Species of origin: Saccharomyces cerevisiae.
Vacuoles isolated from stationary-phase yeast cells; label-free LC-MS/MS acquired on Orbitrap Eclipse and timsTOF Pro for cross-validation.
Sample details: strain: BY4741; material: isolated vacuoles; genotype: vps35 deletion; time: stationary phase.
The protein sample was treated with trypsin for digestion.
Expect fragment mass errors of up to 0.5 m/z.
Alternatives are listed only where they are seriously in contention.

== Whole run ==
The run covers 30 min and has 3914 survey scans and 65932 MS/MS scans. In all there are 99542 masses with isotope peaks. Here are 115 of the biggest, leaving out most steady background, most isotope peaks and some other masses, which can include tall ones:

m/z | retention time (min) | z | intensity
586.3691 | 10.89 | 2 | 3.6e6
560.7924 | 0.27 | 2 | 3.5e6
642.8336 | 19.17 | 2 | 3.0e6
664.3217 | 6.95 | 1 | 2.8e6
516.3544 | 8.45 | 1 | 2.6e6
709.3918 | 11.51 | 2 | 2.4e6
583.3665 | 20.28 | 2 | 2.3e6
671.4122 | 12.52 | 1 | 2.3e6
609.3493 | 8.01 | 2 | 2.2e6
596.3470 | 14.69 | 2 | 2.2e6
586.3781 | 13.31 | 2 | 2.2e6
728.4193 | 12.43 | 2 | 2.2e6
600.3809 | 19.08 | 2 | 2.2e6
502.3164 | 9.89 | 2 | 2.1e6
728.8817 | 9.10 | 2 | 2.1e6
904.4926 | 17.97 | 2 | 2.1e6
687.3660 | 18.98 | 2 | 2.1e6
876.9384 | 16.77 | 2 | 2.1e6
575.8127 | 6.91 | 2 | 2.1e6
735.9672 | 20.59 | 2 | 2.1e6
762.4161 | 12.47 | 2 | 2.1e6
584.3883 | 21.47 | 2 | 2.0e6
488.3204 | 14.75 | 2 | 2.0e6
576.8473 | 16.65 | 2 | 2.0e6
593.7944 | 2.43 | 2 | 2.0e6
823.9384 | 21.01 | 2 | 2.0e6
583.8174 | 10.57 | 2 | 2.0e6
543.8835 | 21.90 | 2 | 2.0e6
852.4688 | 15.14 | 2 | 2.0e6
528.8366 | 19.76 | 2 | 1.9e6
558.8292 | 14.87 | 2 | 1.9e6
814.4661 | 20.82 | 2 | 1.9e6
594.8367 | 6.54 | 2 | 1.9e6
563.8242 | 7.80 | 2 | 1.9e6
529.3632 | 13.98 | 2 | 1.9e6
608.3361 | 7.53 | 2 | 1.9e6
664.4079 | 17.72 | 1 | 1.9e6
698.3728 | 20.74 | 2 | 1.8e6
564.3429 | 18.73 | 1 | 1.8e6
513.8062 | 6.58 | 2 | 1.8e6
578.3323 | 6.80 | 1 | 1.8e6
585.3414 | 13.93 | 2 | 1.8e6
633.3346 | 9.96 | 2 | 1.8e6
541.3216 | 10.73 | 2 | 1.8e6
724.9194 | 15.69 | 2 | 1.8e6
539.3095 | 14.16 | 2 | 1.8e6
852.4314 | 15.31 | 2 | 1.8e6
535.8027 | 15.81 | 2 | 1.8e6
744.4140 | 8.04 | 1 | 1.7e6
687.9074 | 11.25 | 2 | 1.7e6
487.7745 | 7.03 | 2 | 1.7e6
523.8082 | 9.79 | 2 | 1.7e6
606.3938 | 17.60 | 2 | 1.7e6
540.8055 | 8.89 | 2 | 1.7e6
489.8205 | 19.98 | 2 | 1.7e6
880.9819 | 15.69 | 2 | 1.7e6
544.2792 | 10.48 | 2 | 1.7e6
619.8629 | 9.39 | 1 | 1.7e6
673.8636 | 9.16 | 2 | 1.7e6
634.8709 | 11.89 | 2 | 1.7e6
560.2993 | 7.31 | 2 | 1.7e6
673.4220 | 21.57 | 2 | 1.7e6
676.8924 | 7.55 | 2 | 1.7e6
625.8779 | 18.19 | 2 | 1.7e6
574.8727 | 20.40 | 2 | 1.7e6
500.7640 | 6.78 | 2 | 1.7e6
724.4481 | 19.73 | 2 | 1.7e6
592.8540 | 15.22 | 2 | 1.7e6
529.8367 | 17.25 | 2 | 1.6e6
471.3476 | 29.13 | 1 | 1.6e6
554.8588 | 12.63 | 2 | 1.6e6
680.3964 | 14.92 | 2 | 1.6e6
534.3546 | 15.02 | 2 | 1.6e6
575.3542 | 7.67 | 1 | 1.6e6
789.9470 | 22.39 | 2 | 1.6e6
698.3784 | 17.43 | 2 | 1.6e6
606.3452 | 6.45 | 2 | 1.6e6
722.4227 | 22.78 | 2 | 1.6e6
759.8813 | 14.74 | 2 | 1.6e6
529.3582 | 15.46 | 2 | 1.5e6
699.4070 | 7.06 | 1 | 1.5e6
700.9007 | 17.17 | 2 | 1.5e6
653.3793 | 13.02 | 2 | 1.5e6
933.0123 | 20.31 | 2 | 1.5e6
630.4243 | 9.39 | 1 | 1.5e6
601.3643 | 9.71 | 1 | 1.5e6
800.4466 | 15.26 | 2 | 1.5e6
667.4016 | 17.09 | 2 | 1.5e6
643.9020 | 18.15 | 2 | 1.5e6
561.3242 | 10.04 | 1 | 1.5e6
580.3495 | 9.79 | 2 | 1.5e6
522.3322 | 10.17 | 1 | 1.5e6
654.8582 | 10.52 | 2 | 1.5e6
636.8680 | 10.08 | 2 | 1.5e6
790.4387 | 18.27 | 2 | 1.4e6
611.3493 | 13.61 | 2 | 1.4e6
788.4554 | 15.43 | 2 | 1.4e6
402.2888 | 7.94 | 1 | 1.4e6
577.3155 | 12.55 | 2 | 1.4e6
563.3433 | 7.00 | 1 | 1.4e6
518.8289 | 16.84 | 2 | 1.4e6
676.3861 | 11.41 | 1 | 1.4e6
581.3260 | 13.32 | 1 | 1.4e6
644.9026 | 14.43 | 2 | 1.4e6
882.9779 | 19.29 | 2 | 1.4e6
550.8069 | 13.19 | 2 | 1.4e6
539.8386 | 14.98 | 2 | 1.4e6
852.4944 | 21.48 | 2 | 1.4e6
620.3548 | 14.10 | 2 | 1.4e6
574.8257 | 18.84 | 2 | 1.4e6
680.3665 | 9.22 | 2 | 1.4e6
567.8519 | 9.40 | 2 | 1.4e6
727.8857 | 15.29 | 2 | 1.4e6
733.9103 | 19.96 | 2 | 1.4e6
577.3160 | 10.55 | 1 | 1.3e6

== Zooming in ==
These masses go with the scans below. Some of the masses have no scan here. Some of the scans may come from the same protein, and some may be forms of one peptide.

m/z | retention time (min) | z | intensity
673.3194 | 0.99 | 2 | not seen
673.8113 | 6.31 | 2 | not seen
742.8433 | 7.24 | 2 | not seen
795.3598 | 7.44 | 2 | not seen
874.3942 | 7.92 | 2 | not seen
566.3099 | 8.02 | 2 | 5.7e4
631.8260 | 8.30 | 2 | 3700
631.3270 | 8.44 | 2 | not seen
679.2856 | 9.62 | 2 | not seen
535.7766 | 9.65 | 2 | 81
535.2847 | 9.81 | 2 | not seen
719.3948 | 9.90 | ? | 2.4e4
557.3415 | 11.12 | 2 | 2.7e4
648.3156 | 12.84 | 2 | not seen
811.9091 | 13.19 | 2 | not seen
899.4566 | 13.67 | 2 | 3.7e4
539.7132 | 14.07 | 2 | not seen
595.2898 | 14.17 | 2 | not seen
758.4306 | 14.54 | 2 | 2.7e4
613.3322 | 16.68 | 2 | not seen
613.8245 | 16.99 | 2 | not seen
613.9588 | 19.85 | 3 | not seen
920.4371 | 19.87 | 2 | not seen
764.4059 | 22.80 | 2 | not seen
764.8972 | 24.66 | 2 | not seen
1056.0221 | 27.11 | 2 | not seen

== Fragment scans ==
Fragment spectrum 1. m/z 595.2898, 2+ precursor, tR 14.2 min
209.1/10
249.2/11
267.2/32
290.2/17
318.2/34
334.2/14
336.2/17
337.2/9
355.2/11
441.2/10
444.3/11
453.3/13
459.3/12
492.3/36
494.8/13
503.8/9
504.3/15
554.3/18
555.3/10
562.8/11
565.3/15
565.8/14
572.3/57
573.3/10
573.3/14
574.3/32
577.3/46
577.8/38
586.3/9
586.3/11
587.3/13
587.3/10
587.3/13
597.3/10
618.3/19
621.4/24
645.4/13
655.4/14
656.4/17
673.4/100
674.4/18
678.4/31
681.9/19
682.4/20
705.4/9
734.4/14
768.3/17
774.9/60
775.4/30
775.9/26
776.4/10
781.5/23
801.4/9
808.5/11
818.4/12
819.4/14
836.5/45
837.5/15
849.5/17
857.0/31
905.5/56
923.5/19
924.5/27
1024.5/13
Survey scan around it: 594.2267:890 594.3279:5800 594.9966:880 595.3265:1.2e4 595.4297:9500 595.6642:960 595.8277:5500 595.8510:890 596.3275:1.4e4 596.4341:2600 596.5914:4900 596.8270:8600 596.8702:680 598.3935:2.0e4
Best match: KENSITYSTF
Estimated confidence: firm, 99%
From: Probable intramembrane protease YKL100C (YKL100C, P34248)
Ion assignments:
* 249.2 = y_2-H2O+
* 267.2 = y_2+
* 336.2 = y_3-H2O+
* 355.2 = b_3-NH3+
* 441.2 = b_4-H2O+
* 459.3 = b_4+
* 554.3 = b_5-H2O+
* 572.3 = b_5+
* 573.3 = b_5+ M+1
* 586.3 = parent-H2O++
* 618.3 = y_5+
* 645.4 = a_6+
* 655.4 = b_6-H2O+
* 656.4 = b_6-NH3+
* 673.4 = b_6+
* 674.4 = b_6+ M+1
* 808.5 = a_7+
* 818.4 = y_7+
* 819.4 = b_7-NH3+
* 836.5 = b_7+
* 837.5 = b_7+ M+1
* 905.5 = b_8-H2O+
* 923.5 = b_8+
* 1024.5 = b_9+

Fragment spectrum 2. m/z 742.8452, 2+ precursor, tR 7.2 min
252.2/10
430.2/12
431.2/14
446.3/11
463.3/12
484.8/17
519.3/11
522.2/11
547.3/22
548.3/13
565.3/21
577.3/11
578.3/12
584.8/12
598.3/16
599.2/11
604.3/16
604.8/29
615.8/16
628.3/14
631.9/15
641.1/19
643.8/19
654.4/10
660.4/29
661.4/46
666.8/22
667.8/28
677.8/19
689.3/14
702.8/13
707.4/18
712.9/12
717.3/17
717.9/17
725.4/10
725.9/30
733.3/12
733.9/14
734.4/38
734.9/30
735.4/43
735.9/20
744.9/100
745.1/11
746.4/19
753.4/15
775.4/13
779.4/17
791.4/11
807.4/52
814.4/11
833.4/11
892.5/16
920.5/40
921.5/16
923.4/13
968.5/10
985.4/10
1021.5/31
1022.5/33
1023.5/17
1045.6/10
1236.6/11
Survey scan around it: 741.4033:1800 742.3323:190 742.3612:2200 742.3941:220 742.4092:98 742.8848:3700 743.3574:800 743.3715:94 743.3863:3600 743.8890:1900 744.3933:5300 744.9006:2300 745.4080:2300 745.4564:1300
Best match: YNK[Carboxymethyl]TLTENDNSK
Estimated confidence: fair, 75%
From: Ras-like protein 2 (RAS2, P01120), if the peptide is right
Ion assignments:
* 446.3 = b_3-H2O+ or y_4-NH3+
* 463.3 = y_4+
* 547.3 = b_4-H2O+
* 565.3 = b_4+
* 577.3 = y_5+
* 604.3 = y_10++
* 660.4 = b_5-H2O+
* 661.4 = b_5-NH3+ or y_11++
* 689.3 = y_6-NH3+
* 733.9 = parent-H2O++
* 779.4 = b_6+
* 807.4 = y_7+
* 920.5 = y_8+
* 921.5 = y_8+ M+1
* 1021.5 = y_9+
* 1022.5 = b_8+
* 1023.5 = b_8+ M+1

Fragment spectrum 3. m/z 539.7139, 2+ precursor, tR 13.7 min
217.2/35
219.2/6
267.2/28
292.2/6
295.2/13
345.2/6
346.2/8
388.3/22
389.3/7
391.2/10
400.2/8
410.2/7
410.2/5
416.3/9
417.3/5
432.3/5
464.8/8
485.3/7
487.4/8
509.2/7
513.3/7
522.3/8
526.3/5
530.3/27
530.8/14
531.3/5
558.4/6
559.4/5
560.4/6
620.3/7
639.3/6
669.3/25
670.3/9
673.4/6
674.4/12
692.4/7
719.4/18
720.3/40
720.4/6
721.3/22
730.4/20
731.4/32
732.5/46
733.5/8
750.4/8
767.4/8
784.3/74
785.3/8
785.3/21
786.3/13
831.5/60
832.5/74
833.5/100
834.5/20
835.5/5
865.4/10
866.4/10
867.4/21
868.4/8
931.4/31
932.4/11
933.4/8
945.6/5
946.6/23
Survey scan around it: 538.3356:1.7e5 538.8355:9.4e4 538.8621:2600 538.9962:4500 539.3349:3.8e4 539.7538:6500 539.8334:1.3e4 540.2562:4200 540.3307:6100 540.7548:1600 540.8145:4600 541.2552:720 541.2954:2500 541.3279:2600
Best match: FFDM[Oxidation]MDEK
Estimated confidence: fair, 70%
Other candidates: FFDMM[Oxidation]DEK (speculative, 30%)
These differ only in where the modification sits.
From: Probable intramembrane protease YKL100C (YKL100C, P34248)
Ion assignments for the first candidate:
* 267.2 = a_2+
* 295.2 = b_2+
* 391.2 = y_3+
* 410.2 = b_3+
* 522.3 = y_4+
* 530.8 = parent-H2O++
* 669.3 = y_5+
* 784.3 = y_6+
* 931.4 = y_7+
* 932.4 = b_7+
* 933.4 = b_7+ M+1

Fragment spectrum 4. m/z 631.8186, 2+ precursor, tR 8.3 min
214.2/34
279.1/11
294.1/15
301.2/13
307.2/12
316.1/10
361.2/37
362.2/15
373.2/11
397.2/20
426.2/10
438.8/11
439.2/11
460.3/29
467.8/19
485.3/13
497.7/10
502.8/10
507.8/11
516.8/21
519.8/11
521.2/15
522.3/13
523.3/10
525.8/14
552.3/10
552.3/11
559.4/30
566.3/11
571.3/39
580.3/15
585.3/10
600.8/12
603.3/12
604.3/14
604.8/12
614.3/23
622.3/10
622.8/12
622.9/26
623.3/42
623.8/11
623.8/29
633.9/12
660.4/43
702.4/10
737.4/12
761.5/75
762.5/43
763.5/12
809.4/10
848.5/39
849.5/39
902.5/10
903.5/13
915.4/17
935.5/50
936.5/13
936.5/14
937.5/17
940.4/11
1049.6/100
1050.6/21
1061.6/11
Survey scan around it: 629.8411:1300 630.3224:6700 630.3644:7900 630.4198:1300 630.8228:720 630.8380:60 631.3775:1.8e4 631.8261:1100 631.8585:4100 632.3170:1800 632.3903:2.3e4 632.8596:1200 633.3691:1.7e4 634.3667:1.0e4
Best match: NVNSSTTVVN[Deamidated]AR
Estimated confidence: good, 95%
From: Ras-like protein 2 (RAS2, P01120)
Ion assignments:
* 214.2 = b_2+
* 361.2 = y_3+
* 397.2 = b_4-H2O+
* 460.3 = y_4+
* 485.3 = b_5-NH3+
* 559.4 = y_5+
* 585.3 = b_6-H2O+
* 603.3 = b_6+
* 622.9 = parent-H2O++
* 660.4 = y_6+
* 761.5 = y_7+
* 762.5 = y_7+ M+1
* 848.5 = y_8+
* 902.5 = b_9+
* 935.5 = y_9+
* 936.5 = y_9+ M+1
* 1049.6 = y_10+
* 1050.6 = y_10+ M+1

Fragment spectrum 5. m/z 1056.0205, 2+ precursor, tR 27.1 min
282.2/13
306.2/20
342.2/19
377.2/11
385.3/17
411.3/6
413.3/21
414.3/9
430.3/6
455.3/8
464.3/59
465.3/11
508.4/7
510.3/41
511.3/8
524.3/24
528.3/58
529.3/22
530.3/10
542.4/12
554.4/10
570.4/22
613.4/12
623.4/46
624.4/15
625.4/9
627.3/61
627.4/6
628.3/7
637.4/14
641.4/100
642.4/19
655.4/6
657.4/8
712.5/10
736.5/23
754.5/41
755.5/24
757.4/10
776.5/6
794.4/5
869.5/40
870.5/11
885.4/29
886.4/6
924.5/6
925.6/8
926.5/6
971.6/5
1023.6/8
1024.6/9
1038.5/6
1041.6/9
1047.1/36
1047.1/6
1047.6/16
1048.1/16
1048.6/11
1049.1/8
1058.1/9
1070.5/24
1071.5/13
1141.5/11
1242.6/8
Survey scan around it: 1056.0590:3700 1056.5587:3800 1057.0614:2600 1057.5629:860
Best match: VSILDILDTAGQEEYSAMR
Estimated confidence: firm, 99%
From: Ras-like protein 2 (RAS2, P01120) (or a close relative)
Ion assignments:
* 282.2 = b_3-H2O+
* 306.2 = y_2+
* 377.2 = y_3+
* 385.3 = a_4+
* 413.3 = b_4+
* 464.3 = y_4+
* 465.3 = y_4+ M+1
* 510.3 = b_5-H2O+
* 511.3 = b_5-H2O+ M+1
* 528.3 = b_5+
* 529.3 = b_5+ M+1
* 613.4 = a_6+
* 623.4 = b_6-H2O+
* 624.4 = b_6-H2O+ M+1
* 627.3 = y_5+
* 641.4 = b_6+
* 642.4 = b_6+ M+1
* 736.5 = b_7-H2O+
* 754.5 = b_7+
* 755.5 = b_7+ M+1
* 869.5 = b_8+
* 870.5 = b_8+ M+1
* 885.4 = y_7+
* 886.4 = y_7+ M+1
* 1023.6 = b_10-H2O+
* 1041.6 = b_10+
* 1047.1 = parent-H2O++
* 1070.5 = y_9+
* 1071.5 = y_9+ M+1
* 1141.5 = y_10+
* 1242.6 = y_11+

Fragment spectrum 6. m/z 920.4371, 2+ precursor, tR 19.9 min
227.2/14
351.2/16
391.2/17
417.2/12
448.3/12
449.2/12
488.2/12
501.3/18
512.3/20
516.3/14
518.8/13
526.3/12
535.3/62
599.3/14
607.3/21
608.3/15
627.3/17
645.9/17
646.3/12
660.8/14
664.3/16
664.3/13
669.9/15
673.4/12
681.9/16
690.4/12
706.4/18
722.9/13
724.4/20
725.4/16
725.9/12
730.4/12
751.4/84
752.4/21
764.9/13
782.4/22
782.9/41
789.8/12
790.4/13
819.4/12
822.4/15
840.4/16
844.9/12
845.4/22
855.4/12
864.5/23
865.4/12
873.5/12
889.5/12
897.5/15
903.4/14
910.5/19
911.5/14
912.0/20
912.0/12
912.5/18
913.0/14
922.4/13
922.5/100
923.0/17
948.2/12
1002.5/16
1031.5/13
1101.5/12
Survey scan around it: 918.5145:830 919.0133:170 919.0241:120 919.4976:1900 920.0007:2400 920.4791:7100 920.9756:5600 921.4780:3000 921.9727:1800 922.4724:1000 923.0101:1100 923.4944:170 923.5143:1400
Best match: YLNSFVDHLSEWSSR
Estimated confidence: firm, 99%
From: Probable intramembrane protease YKL100C (YKL100C, P34248)
Ion assignments:
* 391.2 = b_3+
* 501.3 = y_8++
* 535.3 = y_4+
* 607.3 = b_5-H2O+
* 664.3 = y_5+
* 681.9 = y_11++
* 706.4 = b_6-H2O+
* 724.4 = b_6+
* 751.4 = y_6+
* 752.4 = y_6+ M+1
* 782.4 = y_13++
* 822.4 = b_7-NH3+
* 864.5 = y_7+
* 865.4 = y_7+ M+1

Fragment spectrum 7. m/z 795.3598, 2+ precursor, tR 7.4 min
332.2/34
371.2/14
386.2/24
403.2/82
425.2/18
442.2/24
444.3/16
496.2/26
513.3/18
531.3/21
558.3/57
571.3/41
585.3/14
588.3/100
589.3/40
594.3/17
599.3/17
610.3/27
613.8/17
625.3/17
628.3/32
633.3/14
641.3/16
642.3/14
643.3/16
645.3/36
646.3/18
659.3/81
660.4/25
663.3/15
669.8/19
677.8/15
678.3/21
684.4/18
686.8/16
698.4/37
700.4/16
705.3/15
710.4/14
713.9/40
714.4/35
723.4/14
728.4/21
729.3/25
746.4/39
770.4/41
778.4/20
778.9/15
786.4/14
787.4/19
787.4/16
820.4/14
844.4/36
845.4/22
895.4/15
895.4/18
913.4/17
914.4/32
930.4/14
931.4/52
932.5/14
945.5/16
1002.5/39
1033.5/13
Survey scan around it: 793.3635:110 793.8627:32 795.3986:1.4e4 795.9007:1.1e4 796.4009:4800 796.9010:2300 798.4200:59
Best match: TNIDNSTGQAGQANAQ
Estimated confidence: firm, 99%
From: Ras-like protein 2 (RAS2, P01120)
Ion assignments:
* 332.2 = y_3+
* 386.2 = y_4-NH3+
* 403.2 = y_4+
* 444.3 = b_4+
* 513.3 = y_5-H2O+
* 531.3 = y_5+
* 558.3 = b_5+
* 588.3 = y_6+
* 589.3 = y_6+ M+1
* 628.3 = b_6-NH3+
* 641.3 = y_7-H2O+
* 645.3 = b_6+
* 646.3 = b_6+ M+1
* 659.3 = y_7+
* 660.4 = y_7+ M+1
* 728.4 = b_7-H2O+
* 729.3 = b_7-NH3+
* 746.4 = b_7+
* 787.4 = y_8+
* 844.4 = y_9+
* 845.4 = y_9+ M+1
* 913.4 = b_9-H2O+
* 914.4 = b_9-NH3+
* 931.4 = b_9+
* 932.5 = b_9+ M+1
* 945.5 = y_10+
* 1002.5 = b_10+

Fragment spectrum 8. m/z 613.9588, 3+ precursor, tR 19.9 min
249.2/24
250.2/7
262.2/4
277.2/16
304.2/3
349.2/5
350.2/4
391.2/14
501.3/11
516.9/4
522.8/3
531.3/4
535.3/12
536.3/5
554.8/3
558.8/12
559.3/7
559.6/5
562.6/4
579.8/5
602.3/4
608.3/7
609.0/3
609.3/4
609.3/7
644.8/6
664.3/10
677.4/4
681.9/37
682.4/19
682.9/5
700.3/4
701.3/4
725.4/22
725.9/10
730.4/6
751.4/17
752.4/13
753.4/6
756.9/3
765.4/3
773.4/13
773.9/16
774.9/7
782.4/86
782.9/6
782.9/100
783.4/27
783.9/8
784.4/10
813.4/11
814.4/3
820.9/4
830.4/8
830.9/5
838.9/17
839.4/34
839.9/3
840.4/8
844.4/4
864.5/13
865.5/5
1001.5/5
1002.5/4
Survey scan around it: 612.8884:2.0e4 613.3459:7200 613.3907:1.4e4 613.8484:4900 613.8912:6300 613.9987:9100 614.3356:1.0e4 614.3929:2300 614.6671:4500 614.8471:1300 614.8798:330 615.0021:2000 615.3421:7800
Same neutral mass as scan 6, in a different charge state and at about the same time. Shared peaks include that scan's b_3+, y_4+, y_5+, y_6+, y_7+, y_8++, y_11++ and y_13++.
Best match: YLNSFVDHLSEWSSR
Estimated confidence: firm, 99%
From: Probable intramembrane protease YKL100C (YKL100C, P34248)
Ion assignments:
* 249.2 = a_2+
* 262.2 = y_2+
* 277.2 = b_2+
* 349.2 = y_3+
* 391.2 = b_3+
* 501.3 = y_8++
* 535.3 = y_4+
* 558.8 = y_9++
* 664.3 = y_5+
* 681.9 = y_11++
* 725.4 = y_12++
* 751.4 = y_6+
* 773.4 = y_13-H2O++
* 782.4 = y_13++
* 838.9 = y_14++
* 839.4 = b_7+
* 864.5 = y_7+
* 865.5 = y_7+ M+1
* 1001.5 = y_8+
* 1002.5 = y_8+ M+1

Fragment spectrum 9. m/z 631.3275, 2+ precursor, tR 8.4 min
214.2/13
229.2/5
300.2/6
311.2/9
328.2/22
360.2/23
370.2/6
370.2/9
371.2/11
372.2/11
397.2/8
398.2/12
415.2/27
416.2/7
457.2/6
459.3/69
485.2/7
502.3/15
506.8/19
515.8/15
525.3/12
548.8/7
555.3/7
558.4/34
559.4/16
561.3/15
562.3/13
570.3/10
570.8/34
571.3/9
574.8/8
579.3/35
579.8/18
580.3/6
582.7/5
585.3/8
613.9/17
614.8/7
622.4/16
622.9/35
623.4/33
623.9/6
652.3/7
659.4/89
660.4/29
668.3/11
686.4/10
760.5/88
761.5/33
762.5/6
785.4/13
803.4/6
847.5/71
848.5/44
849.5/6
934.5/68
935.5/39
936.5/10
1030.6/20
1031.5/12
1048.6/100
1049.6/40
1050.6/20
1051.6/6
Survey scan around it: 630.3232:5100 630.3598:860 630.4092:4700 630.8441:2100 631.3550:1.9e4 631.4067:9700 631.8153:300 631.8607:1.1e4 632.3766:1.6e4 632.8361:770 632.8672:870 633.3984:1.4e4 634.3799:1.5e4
Best match: NVNSSTTVVNAR
Estimated confidence: firm, 99%
From: Ras-like protein 2 (RAS2, P01120)
Ion assignments:
* 214.2 = b_2+
* 229.2 = y_2-NH3+
* 300.2 = a_3+
* 311.2 = b_3-NH3+
* 328.2 = b_3+
* 360.2 = y_3+
* 397.2 = b_4-H2O+
* 398.2 = b_4-NH3+
* 415.2 = b_4+
* 416.2 = b_4+ M+1
* 459.3 = y_4+
* 485.2 = b_5-NH3+
* 502.3 = b_5+
* 558.4 = y_5+
* 559.4 = y_5+ M+1
* 585.3 = b_6-H2O+
* 622.4 = parent-H2O++
* 659.4 = y_6+
* 660.4 = y_6+ M+1
* 686.4 = b_7-H2O+
* 760.5 = y_7+
* 761.5 = y_7+ M+1
* 785.4 = b_8-H2O+
* 803.4 = b_8+
* 847.5 = y_8+
* 848.5 = y_8+ M+1
* 934.5 = y_9+
* 935.5 = y_9+ M+1
* 1030.6 = y_10-H2O+
* 1048.6 = y_10+
* 1049.6 = y_10+ M+1

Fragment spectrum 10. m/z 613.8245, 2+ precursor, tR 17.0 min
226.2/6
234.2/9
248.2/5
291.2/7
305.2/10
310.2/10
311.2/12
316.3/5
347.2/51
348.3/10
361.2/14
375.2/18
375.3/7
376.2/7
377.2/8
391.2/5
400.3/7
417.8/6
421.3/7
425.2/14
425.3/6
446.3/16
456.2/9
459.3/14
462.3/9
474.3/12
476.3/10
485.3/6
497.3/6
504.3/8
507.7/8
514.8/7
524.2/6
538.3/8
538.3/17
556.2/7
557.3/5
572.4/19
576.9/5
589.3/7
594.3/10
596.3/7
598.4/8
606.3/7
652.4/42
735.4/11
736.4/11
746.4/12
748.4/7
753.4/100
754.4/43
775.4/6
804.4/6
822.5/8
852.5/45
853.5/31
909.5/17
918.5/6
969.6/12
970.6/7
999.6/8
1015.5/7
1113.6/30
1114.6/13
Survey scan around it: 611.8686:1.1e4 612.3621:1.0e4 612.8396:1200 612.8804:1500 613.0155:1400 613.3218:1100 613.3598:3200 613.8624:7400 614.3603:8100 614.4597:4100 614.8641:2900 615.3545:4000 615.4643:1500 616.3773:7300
Best match: IGGFVTNLN[Deamidated]YK
Estimated confidence: good, 95%
From: Probable intramembrane protease YKL100C (YKL100C, P34248)
Ion assignments:
* 310.2 = y_2+
* 347.2 = a_4+
* 375.2 = b_4+
* 377.2 = y_6++
* 425.2 = y_3+
* 446.3 = a_5+
* 456.2 = b_5-H2O+
* 474.3 = b_5+
* 538.3 = y_4+
* 652.4 = y_5+
* 735.4 = y_6-H2O+
* 753.4 = y_6+
* 754.4 = y_6+ M+1
* 852.5 = y_7+
* 853.5 = y_7+ M+1
* 999.6 = y_8+
* 1113.6 = y_10+
* 1114.6 = y_10+ M+1

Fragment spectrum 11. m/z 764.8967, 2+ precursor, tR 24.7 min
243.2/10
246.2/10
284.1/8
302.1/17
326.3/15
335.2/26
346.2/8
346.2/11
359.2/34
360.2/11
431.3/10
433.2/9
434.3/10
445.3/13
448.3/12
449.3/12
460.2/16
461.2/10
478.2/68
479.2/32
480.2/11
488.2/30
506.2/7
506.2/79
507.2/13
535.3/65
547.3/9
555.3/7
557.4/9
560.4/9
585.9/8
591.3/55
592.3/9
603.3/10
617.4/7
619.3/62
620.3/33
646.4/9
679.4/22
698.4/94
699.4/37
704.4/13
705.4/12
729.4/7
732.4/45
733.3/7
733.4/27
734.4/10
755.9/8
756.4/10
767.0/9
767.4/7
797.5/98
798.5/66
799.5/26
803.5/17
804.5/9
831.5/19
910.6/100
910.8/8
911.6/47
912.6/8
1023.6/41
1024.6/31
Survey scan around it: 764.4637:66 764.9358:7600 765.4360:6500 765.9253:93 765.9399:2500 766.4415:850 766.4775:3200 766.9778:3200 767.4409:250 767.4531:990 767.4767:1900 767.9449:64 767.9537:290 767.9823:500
Best match: N[Deamidated]GEGFLLVYSITSK
Estimated confidence: good, 85%
From: Ras-like protein 2 (RAS2, P01120)
Ion assignments:
* 284.1 = b_3-H2O+
* 302.1 = b_3+
* 335.2 = y_3+
* 359.2 = b_4+
* 360.2 = b_4+ M+1
* 431.3 = y_4-NH3+
* 448.3 = y_4+
* 478.2 = a_5+
* 488.2 = b_5-H2O+
* 506.2 = b_5+
* 507.2 = b_5+ M+1
* 535.3 = y_5+
* 585.9 = y_10++
* 591.3 = a_6+
* 619.3 = b_6+
* 620.3 = b_6+ M+1
* 698.4 = y_6+
* 699.4 = y_6+ M+1
* 704.4 = a_7+
* 732.4 = b_7+
* 733.3 = b_7+ M+1
* 755.9 = parent-H2O++
* 797.5 = y_7+
* 803.5 = a_8+
* 831.5 = b_8+
* 910.6 = y_8+
* 1023.6 = y_9+
* 1024.6 = y_9+ M+1

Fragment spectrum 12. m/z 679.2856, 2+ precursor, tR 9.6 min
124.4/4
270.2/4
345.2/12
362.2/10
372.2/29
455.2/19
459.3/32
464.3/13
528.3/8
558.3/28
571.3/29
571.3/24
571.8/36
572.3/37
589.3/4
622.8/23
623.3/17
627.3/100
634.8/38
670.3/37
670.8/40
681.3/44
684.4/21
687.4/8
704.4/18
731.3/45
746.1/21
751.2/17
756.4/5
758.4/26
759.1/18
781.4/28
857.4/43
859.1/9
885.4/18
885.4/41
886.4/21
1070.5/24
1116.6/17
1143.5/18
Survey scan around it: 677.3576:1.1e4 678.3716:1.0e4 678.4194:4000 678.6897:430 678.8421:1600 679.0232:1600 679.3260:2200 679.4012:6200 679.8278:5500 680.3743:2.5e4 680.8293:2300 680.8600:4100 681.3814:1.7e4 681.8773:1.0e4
Against scan 5, this peptide measures about 753.47 Da lighter. Shared peaks include scan 5's y_4+, y_5+, y_7+ and y_9+.
Best match: DTAGQEEYSAMR
Estimated confidence: firm, 99%
From: Ras-like protein 2 (RAS2, P01120) (or a close relative)
Ion assignments:
* 270.2 = b_3-H2O+
* 345.2 = b_4+
* 455.2 = b_5-H2O+
* 464.3 = y_4+
* 571.3 = y_10++
* 627.3 = y_5+
* 670.3 = parent-H2O++
* 731.3 = b_7+
* 756.4 = y_6+
* 885.4 = y_7+
* 886.4 = y_7+ M+1
* 1070.5 = y_9+

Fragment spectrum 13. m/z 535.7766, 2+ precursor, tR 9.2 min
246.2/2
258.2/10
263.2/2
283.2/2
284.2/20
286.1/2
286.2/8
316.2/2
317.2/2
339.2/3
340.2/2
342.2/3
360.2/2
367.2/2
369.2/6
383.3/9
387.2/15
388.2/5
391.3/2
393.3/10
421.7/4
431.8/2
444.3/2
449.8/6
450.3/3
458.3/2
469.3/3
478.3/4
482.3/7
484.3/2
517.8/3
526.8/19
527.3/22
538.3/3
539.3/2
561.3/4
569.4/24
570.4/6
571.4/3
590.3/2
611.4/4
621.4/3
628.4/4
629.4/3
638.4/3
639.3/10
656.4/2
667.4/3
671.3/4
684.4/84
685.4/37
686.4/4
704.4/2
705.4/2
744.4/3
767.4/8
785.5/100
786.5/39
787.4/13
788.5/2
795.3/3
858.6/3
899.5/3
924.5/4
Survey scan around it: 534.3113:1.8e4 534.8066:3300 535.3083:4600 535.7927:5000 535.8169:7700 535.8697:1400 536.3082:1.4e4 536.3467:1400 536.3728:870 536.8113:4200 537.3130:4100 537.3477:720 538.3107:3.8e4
Best match: DGLTN[Deamidated]SVVHK
Estimated confidence: firm, 98%
From: Probable intramembrane protease YKL100C (YKL100C, P34248)
Ion assignments:
* 258.2 = a_3+
* 284.2 = y_2+
* 286.2 = b_3+
* 369.2 = b_4-H2O+
* 383.3 = y_3+
* 387.2 = b_4+
* 388.2 = b_4+ M+1
* 393.3 = y_7++
* 482.3 = y_4+
* 484.3 = b_5-H2O+
* 526.8 = parent-H2O++
* 561.3 = a_6+
* 569.4 = y_5+
* 570.4 = y_5+ M+1
* 667.4 = y_6-NH3+
* 671.3 = b_7-NH3+
* 684.4 = y_6+
* 685.4 = y_6+ M+1
* 767.4 = y_7-H2O+
* 785.5 = y_7+
* 786.5 = y_7+ M+1
* 787.4 = b_8+
* 788.5 = b_8+ M+1
* 924.5 = b_9+

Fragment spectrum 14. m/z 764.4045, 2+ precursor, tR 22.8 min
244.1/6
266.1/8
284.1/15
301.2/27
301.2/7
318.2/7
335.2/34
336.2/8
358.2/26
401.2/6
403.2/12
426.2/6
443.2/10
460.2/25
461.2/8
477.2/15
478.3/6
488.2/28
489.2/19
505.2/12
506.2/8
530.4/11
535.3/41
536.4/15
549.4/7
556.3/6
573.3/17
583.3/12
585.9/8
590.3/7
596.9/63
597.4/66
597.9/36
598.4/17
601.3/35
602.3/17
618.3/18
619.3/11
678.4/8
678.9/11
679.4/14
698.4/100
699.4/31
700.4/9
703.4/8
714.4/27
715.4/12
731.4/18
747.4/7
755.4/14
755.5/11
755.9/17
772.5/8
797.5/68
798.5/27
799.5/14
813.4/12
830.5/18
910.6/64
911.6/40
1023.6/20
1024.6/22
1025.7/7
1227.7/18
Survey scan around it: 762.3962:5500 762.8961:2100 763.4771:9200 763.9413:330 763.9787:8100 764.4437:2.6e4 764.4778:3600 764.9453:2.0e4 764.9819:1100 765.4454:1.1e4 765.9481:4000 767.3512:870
Relative to scan 11, the neutral mass is about 0.98 Da lighter. The peaks in common include that scan's y_3+, y_5+, y_6+, y_7+, y_8+, y_9+ and y_10++.
Best match: NGEGFLLVYSITSK
Estimated confidence: firm, 99%
From: Ras-like protein 2 (RAS2, P01120)
Ion assignments:
* 284.1 = b_3-NH3+
* 301.2 = b_3+
* 318.2 = y_3-NH3+
* 335.2 = y_3+
* 358.2 = b_4+
* 477.2 = a_5+
* 488.2 = b_5-NH3+
* 505.2 = b_5+
* 535.3 = y_5+
* 536.4 = y_5+ M+1
* 585.9 = y_10++
* 590.3 = a_6+
* 601.3 = b_6-NH3+
* 602.3 = b_6-NH3+ M+1
* 618.3 = b_6+
* 678.9 = y_12++
* 698.4 = y_6+
* 699.4 = y_6+ M+1
* 703.4 = a_7+
* 714.4 = b_7-NH3+
* 715.4 = b_7-NH3+ M+1
* 731.4 = b_7+
* 755.4 = parent-H2O++
* 797.5 = y_7+
* 798.5 = y_7+ M+1
* 813.4 = b_8-NH3+
* 830.5 = b_8+
* 910.6 = y_8+
* 911.6 = y_8+ M+1
* 1023.6 = y_9+
* 1227.7 = y_11+

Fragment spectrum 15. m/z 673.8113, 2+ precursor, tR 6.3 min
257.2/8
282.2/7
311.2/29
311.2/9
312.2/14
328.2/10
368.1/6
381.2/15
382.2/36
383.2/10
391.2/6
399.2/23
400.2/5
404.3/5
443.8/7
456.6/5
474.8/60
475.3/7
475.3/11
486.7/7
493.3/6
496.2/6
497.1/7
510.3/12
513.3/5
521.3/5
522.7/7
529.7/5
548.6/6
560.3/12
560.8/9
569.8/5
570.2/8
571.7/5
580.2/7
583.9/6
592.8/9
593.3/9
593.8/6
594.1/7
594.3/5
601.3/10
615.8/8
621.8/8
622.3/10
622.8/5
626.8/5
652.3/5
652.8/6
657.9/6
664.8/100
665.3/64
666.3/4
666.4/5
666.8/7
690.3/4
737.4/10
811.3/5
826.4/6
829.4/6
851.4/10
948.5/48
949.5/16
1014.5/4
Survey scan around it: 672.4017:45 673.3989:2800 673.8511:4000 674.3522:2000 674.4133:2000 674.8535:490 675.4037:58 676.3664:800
Best match: QQAAPGGN[Deamidated]TSEASK
Estimated confidence: good, 95%
From: Ras-like protein 2 (RAS2, P01120)
Ion assignments:
* 257.2 = b_2+
* 311.2 = b_3-NH3+
* 328.2 = b_3+
* 381.2 = b_4-H2O+
* 382.2 = b_4-NH3+
* 383.2 = b_4-NH3+ M+1
* 399.2 = b_4+
* 400.2 = b_4+ M+1
* 474.8 = y_10++
* 496.2 = b_5+
* 510.3 = y_11++
* 521.3 = y_5+
* 593.3 = b_7-NH3+
* 622.3 = y_6+
* 664.8 = parent-H2O++
* 737.4 = y_7+
* 826.4 = b_9+
* 851.4 = y_9+
* 948.5 = y_10+
* 949.5 = y_10+ M+1
* 1014.5 = a_11+

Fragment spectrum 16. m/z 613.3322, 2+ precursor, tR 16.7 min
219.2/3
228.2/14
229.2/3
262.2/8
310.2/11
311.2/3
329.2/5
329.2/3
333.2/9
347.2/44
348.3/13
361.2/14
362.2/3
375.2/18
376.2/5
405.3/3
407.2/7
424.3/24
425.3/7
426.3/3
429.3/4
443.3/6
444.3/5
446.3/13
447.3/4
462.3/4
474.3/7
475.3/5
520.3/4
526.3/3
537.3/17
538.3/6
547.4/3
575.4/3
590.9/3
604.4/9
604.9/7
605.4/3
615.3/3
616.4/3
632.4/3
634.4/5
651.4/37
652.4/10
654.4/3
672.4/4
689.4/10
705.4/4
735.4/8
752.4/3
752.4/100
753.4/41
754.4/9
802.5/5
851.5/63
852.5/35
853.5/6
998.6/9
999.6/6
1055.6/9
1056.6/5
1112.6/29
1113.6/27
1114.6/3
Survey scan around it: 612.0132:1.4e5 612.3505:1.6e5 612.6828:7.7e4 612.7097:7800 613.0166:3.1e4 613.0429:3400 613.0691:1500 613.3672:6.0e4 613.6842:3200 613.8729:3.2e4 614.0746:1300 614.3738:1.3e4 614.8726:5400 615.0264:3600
Compared with scan 10, this peptide measures about 0.98 Da lighter. Recurring here: that scan's b_4+, b_5+ and y_2+.
Best match: IGGFVTNLNYK
Estimated confidence: firm, 99%
From: Probable intramembrane protease YKL100C (YKL100C, P34248)
Ion assignments:
* 228.2 = b_3+
* 310.2 = y_2+
* 347.2 = a_4+
* 375.2 = b_4+
* 376.2 = b_4+ M+1
* 407.2 = y_3-NH3+
* 424.3 = y_3+
* 425.3 = y_3+ M+1
* 446.3 = a_5+
* 474.3 = b_5+
* 520.3 = y_4-NH3+
* 537.3 = y_4+
* 538.3 = y_4+ M+1
* 547.4 = a_6+
* 575.4 = b_6+
* 604.4 = parent-H2O++
* 634.4 = y_5-NH3+
* 651.4 = y_5+
* 652.4 = y_5+ M+1
* 672.4 = b_7-NH3+
* 689.4 = b_7+
* 735.4 = y_6-NH3+
* 752.4 = y_6+
* 753.4 = y_6+ M+1
* 802.5 = b_8+
* 851.5 = y_7+
* 852.5 = y_7+ M+1
* 998.6 = y_8+
* 999.6 = y_8+ M+1
* 1055.6 = y_9+
* 1056.6 = y_9+ M+1
* 1112.6 = y_10+

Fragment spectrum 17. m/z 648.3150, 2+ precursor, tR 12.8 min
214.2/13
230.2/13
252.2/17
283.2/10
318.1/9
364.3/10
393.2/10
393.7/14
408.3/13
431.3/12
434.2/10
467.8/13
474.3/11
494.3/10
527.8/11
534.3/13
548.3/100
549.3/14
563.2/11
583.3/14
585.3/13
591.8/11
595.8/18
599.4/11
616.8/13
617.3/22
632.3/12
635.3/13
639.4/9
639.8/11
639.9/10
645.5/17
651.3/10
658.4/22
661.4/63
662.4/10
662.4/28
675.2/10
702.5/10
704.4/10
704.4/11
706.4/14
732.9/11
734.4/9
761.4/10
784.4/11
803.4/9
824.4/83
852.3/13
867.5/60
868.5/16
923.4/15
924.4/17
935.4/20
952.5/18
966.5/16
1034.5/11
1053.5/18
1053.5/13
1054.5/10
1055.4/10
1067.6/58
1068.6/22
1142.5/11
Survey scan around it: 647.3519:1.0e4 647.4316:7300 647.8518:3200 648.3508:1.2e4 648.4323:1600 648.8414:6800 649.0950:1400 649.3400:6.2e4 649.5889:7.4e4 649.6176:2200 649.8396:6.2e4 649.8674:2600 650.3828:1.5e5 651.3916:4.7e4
Best match: EITQYLGDSNR
Estimated confidence: firm, 99%
From: Uroporphyrinogen-III synthase (HEM4, P06174)
Ion assignments:
* 548.3 = y_5+
* 549.3 = y_5+ M+1
* 617.3 = b_5-H2O+
* 635.3 = b_5+
* 639.4 = parent-H2O++
* 661.4 = y_6+
* 662.4 = y_6+ M+1
* 824.4 = y_7+
* 935.4 = y_8-NH3+
* 952.5 = y_8+
* 1053.5 = y_9+

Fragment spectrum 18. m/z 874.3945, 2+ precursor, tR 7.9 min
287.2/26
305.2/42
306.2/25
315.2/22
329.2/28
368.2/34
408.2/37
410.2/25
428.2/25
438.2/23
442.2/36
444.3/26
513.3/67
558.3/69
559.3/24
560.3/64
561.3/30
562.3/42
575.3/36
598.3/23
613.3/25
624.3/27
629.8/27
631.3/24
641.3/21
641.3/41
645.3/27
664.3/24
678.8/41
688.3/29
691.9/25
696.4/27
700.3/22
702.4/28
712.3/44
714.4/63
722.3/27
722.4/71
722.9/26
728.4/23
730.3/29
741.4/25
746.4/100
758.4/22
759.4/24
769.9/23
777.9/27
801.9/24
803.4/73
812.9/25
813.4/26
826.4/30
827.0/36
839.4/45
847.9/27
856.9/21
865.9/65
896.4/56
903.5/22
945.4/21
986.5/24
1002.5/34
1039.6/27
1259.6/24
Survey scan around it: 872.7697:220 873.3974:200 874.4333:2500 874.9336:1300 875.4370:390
Against scan 7, the neutral mass is about 158.07 Da heavier. The peaks in common include scan 7's b_4+, b_5+ and b_6+. Moved by the same mass: that scan's y_4+ to 561.3 (y_6+ here), y_8+ to 945.4 (y_10+ here), y_9+ to 1002.5 (y_11+ here).
Best match: TNIDNSTGQAGQANAQSA
Estimated confidence: firm, 99%
From: Ras-like protein 2 (RAS2, P01120)
Ion assignments:
* 287.2 = y_3-H2O+
* 305.2 = y_3+
* 329.2 = b_3+
* 444.3 = b_4+
* 558.3 = b_5+
* 559.3 = b_5+ M+1
* 561.3 = y_6+
* 645.3 = b_6+
* 728.4 = b_7-H2O+ or y_8-H2O+
* 746.4 = y_8+ or b_7+
* 803.4 = b_8+
* 903.5 = a_9+
* 945.4 = y_10+
* 1002.5 = y_11+

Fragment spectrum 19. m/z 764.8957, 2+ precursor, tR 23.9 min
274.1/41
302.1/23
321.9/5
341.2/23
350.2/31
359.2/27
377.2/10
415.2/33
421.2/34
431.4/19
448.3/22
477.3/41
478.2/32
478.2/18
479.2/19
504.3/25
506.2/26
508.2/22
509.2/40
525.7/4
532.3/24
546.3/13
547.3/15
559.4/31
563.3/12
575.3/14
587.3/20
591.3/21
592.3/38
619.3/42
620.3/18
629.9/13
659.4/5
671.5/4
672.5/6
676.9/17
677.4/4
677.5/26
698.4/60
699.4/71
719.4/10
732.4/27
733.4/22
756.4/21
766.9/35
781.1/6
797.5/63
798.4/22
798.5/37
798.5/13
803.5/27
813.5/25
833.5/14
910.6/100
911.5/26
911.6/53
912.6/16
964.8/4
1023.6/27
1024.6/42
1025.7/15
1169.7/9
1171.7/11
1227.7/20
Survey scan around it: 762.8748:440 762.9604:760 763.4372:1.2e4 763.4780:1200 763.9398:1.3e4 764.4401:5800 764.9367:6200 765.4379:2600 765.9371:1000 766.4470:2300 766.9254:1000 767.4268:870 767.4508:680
The same precursor as scan 11. Recurring here: scan 11's b_5+, b_6+, b_7+, y_4+, y_6+, y_7+, y_8+ and y_9+.
Best match: N[Deamidated]GEGFLLVYSITSK
Estimated confidence: good, 90%
From: Ras-like protein 2 (RAS2, P01120)
Ion assignments:
* 274.1 = a_3+
* 302.1 = b_3+
* 341.2 = b_4-H2O+
* 359.2 = b_4+
* 431.4 = y_4-NH3+
* 448.3 = y_4+
* 506.2 = b_5+
* 591.3 = a_6+
* 619.3 = b_6+
* 620.3 = b_6+ M+1
* 698.4 = y_6+
* 732.4 = b_7+
* 797.5 = y_7+
* 798.4 = y_7+ M+1
* 803.5 = a_8+
* 813.5 = b_8-H2O+
* 910.6 = y_8+
* 911.5 = y_8+ M+1
* 1023.6 = y_9+
* 1227.7 = y_11+

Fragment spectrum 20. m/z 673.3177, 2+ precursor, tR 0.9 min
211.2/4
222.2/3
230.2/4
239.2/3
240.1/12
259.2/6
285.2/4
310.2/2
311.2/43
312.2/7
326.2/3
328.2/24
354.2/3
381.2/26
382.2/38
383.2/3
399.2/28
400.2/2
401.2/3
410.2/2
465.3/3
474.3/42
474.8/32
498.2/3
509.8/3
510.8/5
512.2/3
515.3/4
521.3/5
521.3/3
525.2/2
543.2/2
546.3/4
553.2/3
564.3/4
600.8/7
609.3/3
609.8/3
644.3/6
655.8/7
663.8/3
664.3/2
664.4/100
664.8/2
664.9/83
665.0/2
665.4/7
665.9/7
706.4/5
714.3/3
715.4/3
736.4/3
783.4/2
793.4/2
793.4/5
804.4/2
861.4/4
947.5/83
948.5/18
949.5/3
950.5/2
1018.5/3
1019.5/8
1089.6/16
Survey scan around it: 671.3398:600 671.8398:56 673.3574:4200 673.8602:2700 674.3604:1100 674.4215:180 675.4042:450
Compared with scan 15, the neutral mass is about 0.99 Da lighter. Recurring here: scan 15's b_3+, b_4+, y_5+, y_10++ and y_11++.
Best match: QQAAPGGNTSEASK
Estimated confidence: firm, 99%
From: Ras-like protein 2 (RAS2, P01120)
Ion assignments:
* 239.2 = b_2-H2O+
* 240.1 = b_2-NH3+
* 310.2 = b_3-H2O+
* 311.2 = b_3-NH3+
* 328.2 = b_3+
* 381.2 = b_4-H2O+
* 382.2 = b_4-NH3+
* 383.2 = b_4-NH3+ M+1
* 399.2 = b_4+
* 400.2 = b_4+ M+1
* 474.3 = y_10++
* 509.8 = y_11++
* 521.3 = y_5+
* 525.2 = a_6+
* 553.2 = b_6+
* 609.3 = y_13++
* 664.4 = parent-H2O++
* 706.4 = b_8-H2O+
* 736.4 = y_7+
* 793.4 = y_8+
* 947.5 = y_10+
* 948.5 = y_10+ M+1
* 1018.5 = y_11+
* 1089.6 = y_12+

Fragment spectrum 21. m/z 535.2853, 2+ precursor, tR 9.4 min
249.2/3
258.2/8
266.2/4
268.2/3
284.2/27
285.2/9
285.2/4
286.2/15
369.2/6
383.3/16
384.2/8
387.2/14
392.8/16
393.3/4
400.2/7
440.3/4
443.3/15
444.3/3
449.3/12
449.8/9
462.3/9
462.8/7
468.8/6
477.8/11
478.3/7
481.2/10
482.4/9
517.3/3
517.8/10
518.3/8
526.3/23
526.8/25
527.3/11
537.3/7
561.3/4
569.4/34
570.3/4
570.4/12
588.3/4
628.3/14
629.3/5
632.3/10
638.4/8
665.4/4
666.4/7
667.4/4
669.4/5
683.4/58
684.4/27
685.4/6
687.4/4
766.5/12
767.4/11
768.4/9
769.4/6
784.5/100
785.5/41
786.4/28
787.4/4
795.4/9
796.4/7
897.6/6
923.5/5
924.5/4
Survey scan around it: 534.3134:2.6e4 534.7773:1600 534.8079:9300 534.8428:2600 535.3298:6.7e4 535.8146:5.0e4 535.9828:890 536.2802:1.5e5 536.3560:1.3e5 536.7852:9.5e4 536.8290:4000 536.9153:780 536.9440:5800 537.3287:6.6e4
Against scan 13, this peptide measures about 0.98 Da lighter. The peaks in common include scan 13's b_3+, b_4+, y_2+, y_3+, y_4+, y_5+ and y_7++.
Best match: DGLTNSVVHK
Estimated confidence: firm, 99%
From: Probable intramembrane protease YKL100C (YKL100C, P34248)
Ion assignments:
* 258.2 = a_3+
* 266.2 = y_2-H2O+
* 268.2 = b_3-H2O+
* 284.2 = y_2+
* 286.2 = b_3+
* 369.2 = b_4-H2O+
* 383.3 = y_3+
* 387.2 = b_4+
* 392.8 = y_7++
* 449.3 = y_8++
* 462.3 = b_9++
* 477.8 = y_9++
* 482.4 = y_4+
* 526.3 = parent-H2O++
* 569.4 = y_5+
* 588.3 = b_6+
* 665.4 = y_6-H2O+
* 666.4 = y_6-NH3+
* 667.4 = y_6-NH3+ M+1
* 669.4 = b_7-H2O+
* 683.4 = y_6+
* 684.4 = y_6+ M+1
* 687.4 = b_7+
* 766.5 = y_7-H2O+
* 784.5 = y_7+
* 785.5 = y_7+ M+1
* 897.6 = y_8+
* 923.5 = b_9+
* 924.5 = b_9+ M+1

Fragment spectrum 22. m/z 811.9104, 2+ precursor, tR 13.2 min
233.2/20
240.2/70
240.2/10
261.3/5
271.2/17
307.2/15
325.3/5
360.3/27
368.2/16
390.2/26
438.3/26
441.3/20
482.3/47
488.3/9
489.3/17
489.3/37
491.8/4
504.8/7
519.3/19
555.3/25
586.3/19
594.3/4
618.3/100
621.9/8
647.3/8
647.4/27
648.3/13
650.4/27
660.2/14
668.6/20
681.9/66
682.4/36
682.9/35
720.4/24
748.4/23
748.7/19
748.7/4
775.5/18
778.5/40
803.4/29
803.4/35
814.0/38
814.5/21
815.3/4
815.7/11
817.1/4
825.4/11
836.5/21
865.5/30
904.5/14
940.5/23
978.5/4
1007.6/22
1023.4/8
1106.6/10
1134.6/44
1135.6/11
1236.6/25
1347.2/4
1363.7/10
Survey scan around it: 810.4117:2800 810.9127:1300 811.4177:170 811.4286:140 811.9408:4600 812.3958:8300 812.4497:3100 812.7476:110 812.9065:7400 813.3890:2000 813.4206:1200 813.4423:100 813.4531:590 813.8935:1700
Best match: FIEVETEKEELEK
Estimated confidence: firm, 99%
From: 25S rRNA (adenine(645)-N(1))-methyltransferase (RRP8, P38961)
Ion assignments:
* 233.2 = a_2+
* 261.3 = b_2+
* 390.2 = b_3+
* 489.3 = b_4+
* 618.3 = b_5+
* 647.4 = y_5+
* 648.3 = y_5+ M+1
* 681.9 = y_11++
* 775.5 = y_6+
* 904.5 = y_7+
* 1134.6 = y_9+
* 1135.6 = y_9+ M+1

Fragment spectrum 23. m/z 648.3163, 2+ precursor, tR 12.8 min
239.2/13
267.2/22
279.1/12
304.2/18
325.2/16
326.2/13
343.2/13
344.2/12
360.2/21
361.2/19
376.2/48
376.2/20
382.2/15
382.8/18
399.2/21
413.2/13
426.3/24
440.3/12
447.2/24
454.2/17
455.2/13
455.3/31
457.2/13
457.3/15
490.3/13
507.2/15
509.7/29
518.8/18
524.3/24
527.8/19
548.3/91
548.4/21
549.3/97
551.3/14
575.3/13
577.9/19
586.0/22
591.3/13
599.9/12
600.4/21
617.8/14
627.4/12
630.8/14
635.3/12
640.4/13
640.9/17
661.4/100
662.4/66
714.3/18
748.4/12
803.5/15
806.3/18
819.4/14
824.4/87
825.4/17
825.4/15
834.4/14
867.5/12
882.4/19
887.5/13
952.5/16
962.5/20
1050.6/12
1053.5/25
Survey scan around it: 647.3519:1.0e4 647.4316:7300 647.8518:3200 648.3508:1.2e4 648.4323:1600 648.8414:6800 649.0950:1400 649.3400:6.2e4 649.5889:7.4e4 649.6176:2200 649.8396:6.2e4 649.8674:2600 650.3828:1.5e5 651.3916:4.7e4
The same precursor as scan 17 and at about the same time. Recurring here: scan 17's b_5+, y_5+, y_6+, y_7+, y_8+ and y_9+.
Best match: EITQYLGDSNR
Estimated confidence: firm, 99%
From: Uroporphyrinogen-III synthase (HEM4, P06174)
Ion assignments:
* 344.2 = b_3+
* 376.2 = y_3+
* 454.2 = b_4-H2O+
* 455.3 = b_4-NH3+
* 548.3 = y_5+
* 635.3 = b_5+
* 661.4 = y_6+
* 748.4 = b_6+
* 824.4 = y_7+
* 825.4 = y_7+ M+1
* 952.5 = y_8+
* 1053.5 = y_9+

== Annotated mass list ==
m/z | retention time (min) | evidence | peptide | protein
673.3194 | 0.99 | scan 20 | QQAAPGGNTSEASK | RAS2
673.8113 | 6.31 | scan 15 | QQAAPGGN[Deamidated]TSEASK | RAS2
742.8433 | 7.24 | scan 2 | YNK[Carboxymethyl]TLTENDNSK (uncertain) | RAS2, if the peptide is right
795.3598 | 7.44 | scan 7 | TNIDNSTGQAGQANAQ | RAS2
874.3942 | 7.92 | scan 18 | TNIDNSTGQAGQANAQSA | RAS2
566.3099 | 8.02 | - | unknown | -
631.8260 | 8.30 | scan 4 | NVNSSTTVVN[Deamidated]AR | RAS2
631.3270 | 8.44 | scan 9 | NVNSSTTVVNAR | RAS2
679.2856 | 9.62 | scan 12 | DTAGQEEYSAMR | RAS2 (or a close relative)
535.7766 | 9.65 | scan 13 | DGLTN[Deamidated]SVVHK | YKL100C
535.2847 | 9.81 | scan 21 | DGLTNSVVHK | YKL100C
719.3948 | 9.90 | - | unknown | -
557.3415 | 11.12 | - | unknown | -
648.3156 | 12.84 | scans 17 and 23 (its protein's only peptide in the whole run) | EITQYLGDSNR | HEM4 (rests on one peptide)
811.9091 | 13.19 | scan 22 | FIEVETEKEELEK | RRP8
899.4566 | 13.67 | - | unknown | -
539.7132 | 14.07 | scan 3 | FFDM[Oxidation]MDEK (site uncertain) | YKL100C
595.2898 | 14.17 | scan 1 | KENSITYSTF | YKL100C
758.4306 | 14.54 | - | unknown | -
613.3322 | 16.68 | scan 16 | IGGFVTNLNYK | YKL100C
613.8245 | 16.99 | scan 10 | IGGFVTNLN[Deamidated]YK | YKL100C
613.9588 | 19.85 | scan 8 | YLNSFVDHLSEWSSR | YKL100C
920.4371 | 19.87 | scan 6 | YLNSFVDHLSEWSSR | YKL100C
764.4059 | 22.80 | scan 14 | NGEGFLLVYSITSK | RAS2
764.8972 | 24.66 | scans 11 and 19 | N[Deamidated]GEGFLLVYSITSK | RAS2
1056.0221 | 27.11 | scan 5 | VSILDILDTAGQEEYSAMR | RAS2 (or a close relative)

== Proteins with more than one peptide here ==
- Scans 1, 3, 6, 8, 10, 13, 16 and 21: 5 peptides of Probable intramembrane protease YKL100C (YKL100C, P34248). These scans cover residues 4-18, 149-156, 247-267 and 524-533 of its 587 residues.
- Scans 4, 5, 7, 9, 11, 12, 14, 15, 18, 19 and 20: 7 peptides of Ras-like protein 2 (RAS2, P01120). These scans cover residues 57-75, 81-94, 221-232, 257-274 and 299-312 of its 322 residues. 2 of the peptides could also come from a close relative. Scan 2 may belong here too.